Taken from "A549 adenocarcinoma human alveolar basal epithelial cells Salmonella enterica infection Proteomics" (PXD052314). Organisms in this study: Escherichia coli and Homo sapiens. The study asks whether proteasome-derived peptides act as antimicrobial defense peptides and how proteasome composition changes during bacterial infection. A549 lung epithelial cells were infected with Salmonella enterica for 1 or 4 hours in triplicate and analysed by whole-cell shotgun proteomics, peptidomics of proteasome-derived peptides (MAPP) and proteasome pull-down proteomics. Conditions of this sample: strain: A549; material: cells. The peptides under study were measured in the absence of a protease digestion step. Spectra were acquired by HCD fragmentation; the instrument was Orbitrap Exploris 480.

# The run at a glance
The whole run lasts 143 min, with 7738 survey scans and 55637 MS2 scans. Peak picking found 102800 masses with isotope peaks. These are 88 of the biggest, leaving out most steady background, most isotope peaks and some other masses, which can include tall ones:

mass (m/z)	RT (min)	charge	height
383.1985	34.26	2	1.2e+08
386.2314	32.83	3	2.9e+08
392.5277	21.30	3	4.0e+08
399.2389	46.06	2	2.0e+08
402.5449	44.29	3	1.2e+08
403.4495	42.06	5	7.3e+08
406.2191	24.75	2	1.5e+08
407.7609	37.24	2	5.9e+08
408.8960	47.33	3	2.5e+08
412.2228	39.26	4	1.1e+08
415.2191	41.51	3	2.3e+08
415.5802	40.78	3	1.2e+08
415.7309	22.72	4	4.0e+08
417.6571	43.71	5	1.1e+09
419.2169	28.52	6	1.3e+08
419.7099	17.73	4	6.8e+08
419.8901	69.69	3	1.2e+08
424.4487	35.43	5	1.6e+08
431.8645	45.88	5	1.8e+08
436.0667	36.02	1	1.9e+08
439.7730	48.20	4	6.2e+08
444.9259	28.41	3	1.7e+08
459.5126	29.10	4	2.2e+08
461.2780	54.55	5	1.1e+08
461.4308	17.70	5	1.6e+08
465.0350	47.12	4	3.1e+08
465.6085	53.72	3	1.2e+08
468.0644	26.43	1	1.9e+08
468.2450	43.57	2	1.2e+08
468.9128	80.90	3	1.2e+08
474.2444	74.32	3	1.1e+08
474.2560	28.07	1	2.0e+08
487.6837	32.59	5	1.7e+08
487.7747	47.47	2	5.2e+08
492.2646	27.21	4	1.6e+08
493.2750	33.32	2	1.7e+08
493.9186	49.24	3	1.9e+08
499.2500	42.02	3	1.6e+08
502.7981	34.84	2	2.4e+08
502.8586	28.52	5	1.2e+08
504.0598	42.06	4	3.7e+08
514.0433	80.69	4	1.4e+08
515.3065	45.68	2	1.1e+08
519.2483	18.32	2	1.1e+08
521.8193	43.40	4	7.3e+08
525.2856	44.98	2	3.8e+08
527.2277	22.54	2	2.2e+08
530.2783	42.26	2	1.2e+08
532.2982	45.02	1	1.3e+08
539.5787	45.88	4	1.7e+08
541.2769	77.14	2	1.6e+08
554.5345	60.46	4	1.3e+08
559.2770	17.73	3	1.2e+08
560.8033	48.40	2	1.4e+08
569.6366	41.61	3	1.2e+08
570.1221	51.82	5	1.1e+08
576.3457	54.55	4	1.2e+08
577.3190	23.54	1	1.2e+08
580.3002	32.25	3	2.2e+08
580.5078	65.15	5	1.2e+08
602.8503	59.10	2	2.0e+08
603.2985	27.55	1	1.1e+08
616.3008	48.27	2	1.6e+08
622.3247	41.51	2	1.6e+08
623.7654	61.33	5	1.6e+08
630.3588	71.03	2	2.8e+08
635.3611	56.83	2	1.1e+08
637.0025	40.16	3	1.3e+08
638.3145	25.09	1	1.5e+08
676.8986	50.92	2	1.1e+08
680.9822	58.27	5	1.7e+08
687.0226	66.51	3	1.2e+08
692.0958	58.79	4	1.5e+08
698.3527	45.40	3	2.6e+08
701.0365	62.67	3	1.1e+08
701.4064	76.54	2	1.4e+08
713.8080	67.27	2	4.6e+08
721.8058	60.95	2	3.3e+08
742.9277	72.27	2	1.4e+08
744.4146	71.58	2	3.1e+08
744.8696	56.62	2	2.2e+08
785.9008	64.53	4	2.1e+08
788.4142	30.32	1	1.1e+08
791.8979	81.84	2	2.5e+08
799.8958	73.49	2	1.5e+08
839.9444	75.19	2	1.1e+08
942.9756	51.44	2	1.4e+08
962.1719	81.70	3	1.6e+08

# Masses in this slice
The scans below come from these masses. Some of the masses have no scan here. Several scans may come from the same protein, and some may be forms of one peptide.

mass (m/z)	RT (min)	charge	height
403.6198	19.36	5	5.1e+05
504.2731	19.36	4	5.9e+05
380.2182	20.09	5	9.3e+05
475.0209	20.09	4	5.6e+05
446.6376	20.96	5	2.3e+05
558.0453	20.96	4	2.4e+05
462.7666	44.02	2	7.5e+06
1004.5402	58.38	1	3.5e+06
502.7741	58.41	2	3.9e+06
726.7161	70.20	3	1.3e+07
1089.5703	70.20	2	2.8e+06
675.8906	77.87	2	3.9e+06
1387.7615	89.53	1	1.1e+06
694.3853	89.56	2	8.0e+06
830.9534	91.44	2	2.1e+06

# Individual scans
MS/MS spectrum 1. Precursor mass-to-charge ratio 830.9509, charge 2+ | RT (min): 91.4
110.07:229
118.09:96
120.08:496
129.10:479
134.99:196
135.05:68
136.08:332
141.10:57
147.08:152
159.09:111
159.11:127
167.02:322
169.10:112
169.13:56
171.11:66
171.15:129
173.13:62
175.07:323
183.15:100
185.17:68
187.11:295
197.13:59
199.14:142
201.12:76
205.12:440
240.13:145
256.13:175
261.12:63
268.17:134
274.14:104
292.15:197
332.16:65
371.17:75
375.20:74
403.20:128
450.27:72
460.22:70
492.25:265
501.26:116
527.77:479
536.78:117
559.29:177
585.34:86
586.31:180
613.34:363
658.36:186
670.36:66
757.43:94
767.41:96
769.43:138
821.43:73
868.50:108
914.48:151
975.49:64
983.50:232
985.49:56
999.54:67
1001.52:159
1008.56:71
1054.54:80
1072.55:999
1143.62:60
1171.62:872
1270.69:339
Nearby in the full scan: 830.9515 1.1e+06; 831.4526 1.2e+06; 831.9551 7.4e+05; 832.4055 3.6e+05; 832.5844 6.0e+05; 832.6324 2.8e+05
Proposed peptides:
#1 YPAAPLPGFSAVVVSSV (prob. 98%)
Peak annotations:
- y1, 118.09
- immonium F, 120.08
- immonium Y, 136.08
- PA-CO internal, 141.10
- SS-CO internal, 147.08
- PA internal, 169.10
- AV internal, 171.11
- VV-CO internal, 171.15
- SS internal, 175.07
- y2-H2O, 187.11
- VV internal, 199.14
- y2, 205.12
- PAA internal, 240.13
- b2, 261.12
- LPG internal, 268.17
- y3-H2O, 274.14
- y3, 292.15
- b3, 332.16
- a4, 375.20
- b4, 403.20
- PAAPL internal, 450.27
- PGFSA internal, 460.22
- PGFSAV internal, 559.29
- a6, 585.34
- b6, 613.34
- b8, 767.41
- b9, 914.48
- b10-H2O, 983.50
- b10, 1001.52
- b11-H2O, 1054.54
- b11, 1072.55
- a12, 1143.62
- b12, 1171.62
- b13, 1270.69

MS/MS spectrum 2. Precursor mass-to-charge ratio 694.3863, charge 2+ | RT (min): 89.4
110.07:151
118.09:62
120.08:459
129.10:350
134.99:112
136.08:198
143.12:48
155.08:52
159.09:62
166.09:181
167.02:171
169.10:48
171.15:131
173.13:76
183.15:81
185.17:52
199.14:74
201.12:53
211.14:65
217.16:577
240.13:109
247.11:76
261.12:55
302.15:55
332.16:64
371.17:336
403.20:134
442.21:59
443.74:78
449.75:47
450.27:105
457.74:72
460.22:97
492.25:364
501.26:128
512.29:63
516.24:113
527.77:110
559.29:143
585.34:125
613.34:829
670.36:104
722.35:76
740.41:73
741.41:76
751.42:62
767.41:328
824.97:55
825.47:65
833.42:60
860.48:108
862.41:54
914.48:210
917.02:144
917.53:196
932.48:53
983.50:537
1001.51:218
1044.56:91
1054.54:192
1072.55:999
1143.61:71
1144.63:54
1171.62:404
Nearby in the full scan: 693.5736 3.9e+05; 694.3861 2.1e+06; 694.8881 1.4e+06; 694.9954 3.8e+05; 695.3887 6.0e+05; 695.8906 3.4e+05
Compared with scan 1, this peptide measures about 273.13 Da lighter. The peaks in common include that scan's b4, b6, b8, b9, b10, b11, b12 and y1.
Proposed peptides:
#1 YPAAPLPGFSAVVV (prob. 98%)
Peak annotations:
- y1, 118.09
- immonium F, 120.08
- immonium Y, 136.08
- PG internal, 155.08
- PA internal, 169.10
- PL-CO internal, 183.15
- y2-H2O, 199.14
- PL internal, 211.14
- y2, 217.16
- PAA internal, 240.13
- b2, 261.12
- PGF internal, 302.15
- b3, 332.16
- b4, 403.20
- PAAPL internal, 450.27
- PGFSA internal, 460.22
- PLPGF internal, 512.29
- PGFSAV internal, 559.29
- a6, 585.34
- b6, 613.34
- b8, 767.41
- b9, 914.48
- b10-H2O, 983.50
- b10, 1001.51
- a11, 1044.56
- b11-H2O, 1054.54
- b11, 1072.55
- b12, 1171.62

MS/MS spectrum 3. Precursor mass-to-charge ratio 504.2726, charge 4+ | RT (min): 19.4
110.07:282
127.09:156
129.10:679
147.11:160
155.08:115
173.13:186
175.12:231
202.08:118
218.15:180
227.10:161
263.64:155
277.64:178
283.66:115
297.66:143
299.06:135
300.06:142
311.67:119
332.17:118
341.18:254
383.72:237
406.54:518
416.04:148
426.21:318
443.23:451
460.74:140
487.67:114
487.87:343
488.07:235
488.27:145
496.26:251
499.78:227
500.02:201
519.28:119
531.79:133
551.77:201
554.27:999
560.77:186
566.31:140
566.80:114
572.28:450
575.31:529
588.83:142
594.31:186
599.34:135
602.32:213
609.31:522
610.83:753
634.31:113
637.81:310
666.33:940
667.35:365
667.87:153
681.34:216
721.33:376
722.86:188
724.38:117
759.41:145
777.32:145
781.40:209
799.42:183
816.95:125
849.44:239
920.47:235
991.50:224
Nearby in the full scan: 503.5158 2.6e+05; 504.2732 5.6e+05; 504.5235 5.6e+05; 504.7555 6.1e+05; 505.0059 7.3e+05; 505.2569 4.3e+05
Proposed peptides:
#1 SNVRHSLASSEYPVRRR (prob. 99%)
Peak annotations:
- immonium H, 110.07
- y1, 175.12
- b2, 202.08
- b5 2+, 297.66
- b6-H2O 2+, 332.17
- b6 2+, 341.18
- y7 2+, 488.27
- parent-H2O 4+, 499.78
- parent-NH3 4+, 500.02
- y8 2+, 531.79
- y9-H2O 2+, 566.31
- y9-NH3 2+, 566.80
- y9 2+, 575.31
- b5, 594.31
- y10-NH3 2+, 602.32
- y10 2+, 610.83
- b12 2+, 666.33
- b6, 681.34
- b16 2+, 920.47
Likely co-fragmented peptide: ESRAQLGGPEAAKSDETAAK [z=4] - y1 147.11, y2 218.15, y5 519.28, b5 572.28, y7 721.33, y8 849.44, y10 991.50

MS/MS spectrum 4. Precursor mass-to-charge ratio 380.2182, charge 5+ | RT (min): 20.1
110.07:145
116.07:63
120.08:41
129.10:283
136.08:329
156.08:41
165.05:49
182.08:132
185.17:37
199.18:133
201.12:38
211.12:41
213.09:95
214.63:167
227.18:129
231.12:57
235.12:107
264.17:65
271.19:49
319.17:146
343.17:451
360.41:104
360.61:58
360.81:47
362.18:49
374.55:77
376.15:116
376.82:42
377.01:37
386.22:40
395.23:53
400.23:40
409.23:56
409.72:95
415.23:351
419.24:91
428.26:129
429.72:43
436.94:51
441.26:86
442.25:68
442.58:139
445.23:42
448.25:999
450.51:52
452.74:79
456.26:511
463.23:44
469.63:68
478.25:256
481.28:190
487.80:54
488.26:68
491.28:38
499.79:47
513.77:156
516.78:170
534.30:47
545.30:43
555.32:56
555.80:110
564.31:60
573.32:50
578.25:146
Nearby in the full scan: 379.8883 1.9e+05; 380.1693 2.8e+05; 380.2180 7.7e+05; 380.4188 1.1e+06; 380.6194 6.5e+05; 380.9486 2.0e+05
Proposed peptides:
#1 ARDLVSKEGFRRARHV (prob. 90%)
Peak annotations:
- immonium H, 110.07
- immonium F, 120.08
- b2-NH3, 211.12
- b3, 343.17
- parent-NH3 5+, 376.82
- parent-NH3 5+ isotope, 377.01
- y10 3+, 419.24
- a4, 428.26
- y11 3+, 448.25
- b4, 456.26
- y12 3+, 481.28
- y8-NH3 2+, 491.28
- y8 2+, 499.79
- b5, 555.32
- y9-NH3 2+, 555.80
- y9 2+, 564.31

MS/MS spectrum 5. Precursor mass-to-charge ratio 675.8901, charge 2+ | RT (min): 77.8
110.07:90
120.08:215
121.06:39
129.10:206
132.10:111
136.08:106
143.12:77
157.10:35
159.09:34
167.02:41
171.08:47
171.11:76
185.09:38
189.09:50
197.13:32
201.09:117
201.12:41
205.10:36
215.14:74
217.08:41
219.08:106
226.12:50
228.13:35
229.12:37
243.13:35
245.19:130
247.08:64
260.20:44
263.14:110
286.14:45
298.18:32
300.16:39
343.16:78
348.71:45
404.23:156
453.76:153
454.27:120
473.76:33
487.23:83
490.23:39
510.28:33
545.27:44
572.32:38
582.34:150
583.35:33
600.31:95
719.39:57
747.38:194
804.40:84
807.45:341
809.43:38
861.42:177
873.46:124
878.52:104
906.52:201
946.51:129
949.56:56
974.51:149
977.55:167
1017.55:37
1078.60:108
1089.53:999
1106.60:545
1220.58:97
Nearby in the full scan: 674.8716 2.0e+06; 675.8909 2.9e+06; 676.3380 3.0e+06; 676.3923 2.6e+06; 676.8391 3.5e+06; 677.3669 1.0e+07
Proposed peptides:
#1 [+42.0106]-AALRQPQVAELL (prob. 99%)
Peak annotations:
- y1, 132.10
- a2, 157.10
- b2, 185.09
- y2, 245.19
- b3, 298.18
- VAE internal, 300.16
- b7 2+, 404.23
- b8 2+, 453.76
- RQPQ internal, 510.28
- b5, 582.34
- b7, 807.45
- a8, 878.52
- b8, 906.52
- a9, 949.56
- b9, 977.55
- a10, 1078.60
- b10, 1106.60

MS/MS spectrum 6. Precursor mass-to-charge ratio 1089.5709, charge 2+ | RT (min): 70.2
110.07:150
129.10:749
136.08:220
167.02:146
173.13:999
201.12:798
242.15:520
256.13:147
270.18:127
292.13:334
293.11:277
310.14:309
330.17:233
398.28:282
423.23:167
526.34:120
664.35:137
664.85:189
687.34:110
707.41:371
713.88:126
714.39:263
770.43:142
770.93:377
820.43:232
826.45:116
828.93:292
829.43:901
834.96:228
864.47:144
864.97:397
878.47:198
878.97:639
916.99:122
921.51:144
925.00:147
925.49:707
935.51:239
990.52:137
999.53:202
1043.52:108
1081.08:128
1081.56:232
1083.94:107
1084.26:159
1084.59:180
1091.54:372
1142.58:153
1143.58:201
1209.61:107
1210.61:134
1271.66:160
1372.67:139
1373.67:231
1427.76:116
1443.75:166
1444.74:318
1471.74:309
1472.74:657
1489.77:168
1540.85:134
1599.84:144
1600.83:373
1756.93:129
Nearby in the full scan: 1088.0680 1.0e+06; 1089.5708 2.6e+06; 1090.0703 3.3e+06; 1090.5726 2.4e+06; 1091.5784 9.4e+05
Proposed peptides:
#1 SLEPGTPRWANYVKGVIQY (prob. 99%)
Peak annotations:
- immonium Y, 136.08
- a2, 173.13
- b2, 201.12
- PGT internal, 256.13
- GVI internal, 270.18
- y2-H2O, 292.13
- y2-NH3, 293.11
- y2, 310.14
- b3, 330.17
- y3, 423.23
- y6, 707.41
- b8-H2O, 820.43
- b15 2+, 828.93
- b16 2+, 878.47
- y16 2+, 925.00
- b18-NH3 2+, 990.52
- b11, 1209.61
- b11 isotope, 1210.61
- b12, 1372.67
- b12 isotope, 1373.67
- a13, 1443.75
- b13, 1471.74
- b14, 1599.84

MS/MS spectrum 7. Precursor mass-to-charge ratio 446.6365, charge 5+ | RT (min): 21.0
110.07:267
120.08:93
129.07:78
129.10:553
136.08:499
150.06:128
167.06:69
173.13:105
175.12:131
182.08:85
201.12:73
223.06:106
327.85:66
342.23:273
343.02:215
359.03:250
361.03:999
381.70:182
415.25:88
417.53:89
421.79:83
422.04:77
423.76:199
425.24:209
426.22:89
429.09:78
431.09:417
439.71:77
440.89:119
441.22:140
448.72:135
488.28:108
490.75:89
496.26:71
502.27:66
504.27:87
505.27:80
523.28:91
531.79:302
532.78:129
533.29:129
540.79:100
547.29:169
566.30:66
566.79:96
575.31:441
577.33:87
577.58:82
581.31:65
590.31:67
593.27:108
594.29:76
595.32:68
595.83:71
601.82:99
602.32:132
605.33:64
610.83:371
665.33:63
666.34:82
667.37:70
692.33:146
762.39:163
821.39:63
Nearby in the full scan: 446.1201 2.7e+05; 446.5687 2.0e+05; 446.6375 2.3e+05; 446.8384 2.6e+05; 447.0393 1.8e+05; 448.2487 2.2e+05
Against scan 3, this peptide measures about 215.08 Da heavier. The peaks in common include scan 3's y1, y7 2+, y8 2+, y9 2+ and y10 2+. Moved by the same mass, divided by the ion's charge: that scan's b6 2+ to 448.72 (b8 2+ here).
Proposed peptides:
#1 TNSNVRHSLASSEYPVRRR (prob. 90%)
Peak annotations:
- immonium H, 110.07
- immonium Y, 136.08
- y1, 175.12
- y5 2+, 342.23
- y6-NH3 2+, 415.25
- y6 2+, 423.76
- b8-H2O 2+, 439.71
- b8 2+, 448.72
- y7 2+, 488.28
- b9-H2O 2+, 496.26
- b9 2+, 505.27
- y8-NH3 2+, 523.28
- y8 2+, 531.79
- b10 2+, 540.79
- y9-H2O 2+, 566.30
- y9-NH3 2+, 566.79
- y9 2+, 575.31
- y10-H2O 2+, 601.82
- y10-NH3 2+, 602.32
- y10 2+, 610.83
- y11 2+, 667.37
- b13 2+, 692.33

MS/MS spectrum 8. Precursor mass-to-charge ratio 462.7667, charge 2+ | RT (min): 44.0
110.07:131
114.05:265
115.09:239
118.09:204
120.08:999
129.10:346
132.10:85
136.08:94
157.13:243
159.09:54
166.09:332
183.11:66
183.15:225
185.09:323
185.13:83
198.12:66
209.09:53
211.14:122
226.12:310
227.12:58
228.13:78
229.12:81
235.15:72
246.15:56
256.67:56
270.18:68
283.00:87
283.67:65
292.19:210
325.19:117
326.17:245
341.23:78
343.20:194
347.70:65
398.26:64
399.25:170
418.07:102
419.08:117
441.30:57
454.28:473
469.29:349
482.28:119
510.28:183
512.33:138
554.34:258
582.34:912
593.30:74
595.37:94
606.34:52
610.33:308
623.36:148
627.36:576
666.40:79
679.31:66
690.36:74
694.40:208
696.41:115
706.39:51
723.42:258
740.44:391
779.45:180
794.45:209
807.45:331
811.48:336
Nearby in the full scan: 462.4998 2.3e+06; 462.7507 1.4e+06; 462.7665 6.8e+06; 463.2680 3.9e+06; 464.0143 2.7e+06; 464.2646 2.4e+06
Relative to scan 5, the neutral mass is about 426.25 Da lighter. Shared peaks include scan 5's b2, b5 and b7.
Proposed peptides:
#1 [+42.0106]-AALRQPQV (prob. 99%)
Peak annotations:
- b1, 114.05
- y1, 118.09
- AL-CO internal, 157.13
- b2, 185.09
- AL internal, 185.13
- QP-CO internal, 198.12
- QP internal, 226.12
- y2-H2O, 228.13
- y2-NH3, 229.12
- y2, 246.15
- a3, 270.18
- y3-H2O, 325.19
- y3-NH3, 326.17
- ALR internal, 341.23
- y3, 343.20
- b4, 454.28
- ALRQ internal, 469.29
- RQPQ internal, 510.28
- a5, 554.34
- b5, 582.34
- y5-NH3, 610.33
- y5, 627.36
- y6-NH3, 723.42
- y6, 740.44
- a7, 779.45
- y7-NH3, 794.45
- b7, 807.45
- y7, 811.48

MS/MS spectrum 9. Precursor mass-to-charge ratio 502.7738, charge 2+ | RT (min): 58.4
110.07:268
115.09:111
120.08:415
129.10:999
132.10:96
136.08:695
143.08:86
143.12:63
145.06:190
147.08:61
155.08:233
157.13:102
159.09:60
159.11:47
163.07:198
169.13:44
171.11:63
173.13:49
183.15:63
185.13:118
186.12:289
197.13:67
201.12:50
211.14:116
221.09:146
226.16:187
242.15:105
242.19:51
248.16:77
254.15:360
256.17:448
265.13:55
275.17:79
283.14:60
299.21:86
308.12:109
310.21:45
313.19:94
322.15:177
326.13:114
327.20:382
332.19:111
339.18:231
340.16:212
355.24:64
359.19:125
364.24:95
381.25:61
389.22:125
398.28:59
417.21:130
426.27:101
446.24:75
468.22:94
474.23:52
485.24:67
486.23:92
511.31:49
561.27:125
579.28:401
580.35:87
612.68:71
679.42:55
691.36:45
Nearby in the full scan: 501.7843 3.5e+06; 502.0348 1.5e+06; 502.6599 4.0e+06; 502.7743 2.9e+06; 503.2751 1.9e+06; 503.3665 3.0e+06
Proposed peptides:
#1 AALAVPGVYGS (prob. 99%)
Peak annotations:
- a2, 115.09
- immonium Y, 136.08
- b2, 143.08
- y2-H2O, 145.06
- y2, 163.07
- VPG internal, 254.15
- b3, 256.17
- a4, 299.21
- y3-H2O, 308.12
- y3, 326.13
- b4, 327.20
- ALAV internal, 355.24
- LAVP internal, 381.25
- a5, 398.28
- PGVY internal, 417.21
- b5, 426.27
- PGVYG internal, 474.23
- y6-H2O, 561.27
- y6, 579.28
- b7, 580.35

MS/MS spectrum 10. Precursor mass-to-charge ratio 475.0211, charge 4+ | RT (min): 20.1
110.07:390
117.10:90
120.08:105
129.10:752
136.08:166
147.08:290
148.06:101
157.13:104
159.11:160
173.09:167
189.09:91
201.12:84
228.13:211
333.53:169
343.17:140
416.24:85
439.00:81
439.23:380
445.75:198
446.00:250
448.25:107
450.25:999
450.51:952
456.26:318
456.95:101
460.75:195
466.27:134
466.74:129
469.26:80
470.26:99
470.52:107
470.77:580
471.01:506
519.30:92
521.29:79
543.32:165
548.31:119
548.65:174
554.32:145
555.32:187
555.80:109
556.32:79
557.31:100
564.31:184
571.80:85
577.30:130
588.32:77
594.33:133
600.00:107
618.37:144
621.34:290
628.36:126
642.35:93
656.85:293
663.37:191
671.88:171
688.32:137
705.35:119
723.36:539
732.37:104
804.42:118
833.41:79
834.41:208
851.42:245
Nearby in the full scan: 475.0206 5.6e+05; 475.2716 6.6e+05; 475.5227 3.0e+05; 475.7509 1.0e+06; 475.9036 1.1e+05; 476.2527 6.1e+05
The same neutral mass as scan 4, at another charge and at about the same time. Recurring here: scan 4's b3, b4, b5, y9 2+ and y11 3+.
Proposed peptides:
#1 ARDLVSKEGFRRARHV (prob. 99%)
Peak annotations:
- immonium H, 110.07
- immonium F, 120.08
- y8 3+, 333.53
- b3, 343.17
- b4-NH3, 439.23
- y11 3+, 448.25
- b8 2+, 450.25
- b4, 456.26
- parent-H2O 4+, 470.52
- parent-NH3 4+, 470.77
- parent-NH3 4+ isotope, 471.01
- b14 3+, 548.31
- b14 3+ isotope, 548.65
- b5, 555.32
- y9-NH3 2+, 555.80
- y14 3+, 557.31
- y9 2+, 564.31
- b11-H2O 2+, 621.34
- y10 2+, 628.36
- b6, 642.35
- y11-NH3 2+, 663.37
- y11 2+, 671.88
Likely co-fragmented peptide: VQKYVGEGA [z=2] - y2 147.08, b2 228.13, b4 519.30, y7 723.36, b7 804.42, y8 851.42

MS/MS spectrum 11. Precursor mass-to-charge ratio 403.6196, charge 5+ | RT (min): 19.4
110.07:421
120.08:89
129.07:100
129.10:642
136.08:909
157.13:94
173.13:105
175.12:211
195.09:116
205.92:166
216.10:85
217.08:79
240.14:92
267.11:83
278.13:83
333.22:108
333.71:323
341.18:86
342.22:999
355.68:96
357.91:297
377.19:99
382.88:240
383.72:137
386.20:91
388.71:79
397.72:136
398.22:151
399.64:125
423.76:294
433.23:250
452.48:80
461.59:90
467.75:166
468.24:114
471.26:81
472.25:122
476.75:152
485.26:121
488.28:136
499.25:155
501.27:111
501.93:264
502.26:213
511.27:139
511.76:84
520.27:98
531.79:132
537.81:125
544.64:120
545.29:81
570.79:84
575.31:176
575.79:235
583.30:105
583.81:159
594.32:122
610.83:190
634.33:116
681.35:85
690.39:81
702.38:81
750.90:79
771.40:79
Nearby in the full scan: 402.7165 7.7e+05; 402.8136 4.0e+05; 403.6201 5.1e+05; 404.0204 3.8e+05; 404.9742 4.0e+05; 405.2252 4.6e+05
Same neutral mass as scan 3, in a different charge state and at about the same time. The peaks in common include scan 3's b5, b6, b6 2+, y1, y7 2+, y8 2+, y9 2+ and y10 2+.
Proposed peptides:
#1 SNVRHSLASSEYPVRRR (prob. 99%)
Peak annotations:
- immonium H, 110.07
- immonium Y, 136.08
- y1, 175.12
- SE internal, 217.08
- y5-NH3 2+, 333.71
- b6 2+, 341.18
- y5 2+, 342.22
- b7-H2O 2+, 388.71
- b7 2+, 397.72
- y6 2+, 423.76
- b8 2+, 433.23
- b9-H2O 2+, 467.75
- b9-NH3 2+, 468.24
- b9 2+, 476.75
- y7 2+, 488.28
- b10-H2O 2+, 511.27
- b10-NH3 2+, 511.76
- b10 2+, 520.27
- y8 2+, 531.79
- y9 2+, 575.31
- b11-H2O 2+, 575.79
- b5, 594.32
- y10 2+, 610.83
- b6, 681.35
- y12-NH3 2+, 702.38

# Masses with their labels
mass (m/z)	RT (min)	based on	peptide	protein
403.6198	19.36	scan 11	SNVRHSLASSEYPVRRR	GALK1
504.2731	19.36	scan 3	SNVRHSLASSEYPVRRR	GALK1
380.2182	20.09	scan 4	ARDLVSKEGFRRARHV	GALK1
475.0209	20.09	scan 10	ARDLVSKEGFRRARHV	GALK1
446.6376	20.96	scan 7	TNSNVRHSLASSEYPVRRR	GALK1
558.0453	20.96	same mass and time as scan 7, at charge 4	TNSNVRHSLASSEYPVRRR	GALK1
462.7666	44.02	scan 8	[+42.0106]-AALRQPQV	GALK1
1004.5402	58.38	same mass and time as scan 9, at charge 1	AALAVPGVYGS	GALK1
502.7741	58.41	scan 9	AALAVPGVYGS	GALK1
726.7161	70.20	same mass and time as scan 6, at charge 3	SLEPGTPRWANYVKGVIQY	GALK1
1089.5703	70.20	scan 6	SLEPGTPRWANYVKGVIQY	GALK1
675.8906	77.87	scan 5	[+42.0106]-AALRQPQVAELL	GALK1
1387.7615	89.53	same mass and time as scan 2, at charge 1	YPAAPLPGFSAVVV	GALK1
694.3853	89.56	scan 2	YPAAPLPGFSAVVV	GALK1
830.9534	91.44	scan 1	YPAAPLPGFSAVVVSSV	GALK1

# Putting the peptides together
- Scans 1, 2, 3, 4, 5, 6, 7, 8, 9, 10 and 11: 9 peptides of Galactokinase (GALK1, P51570). These scans cover residues 2-13, 98-133, 223-241, 266-281 and 331-341 of its 392 residues.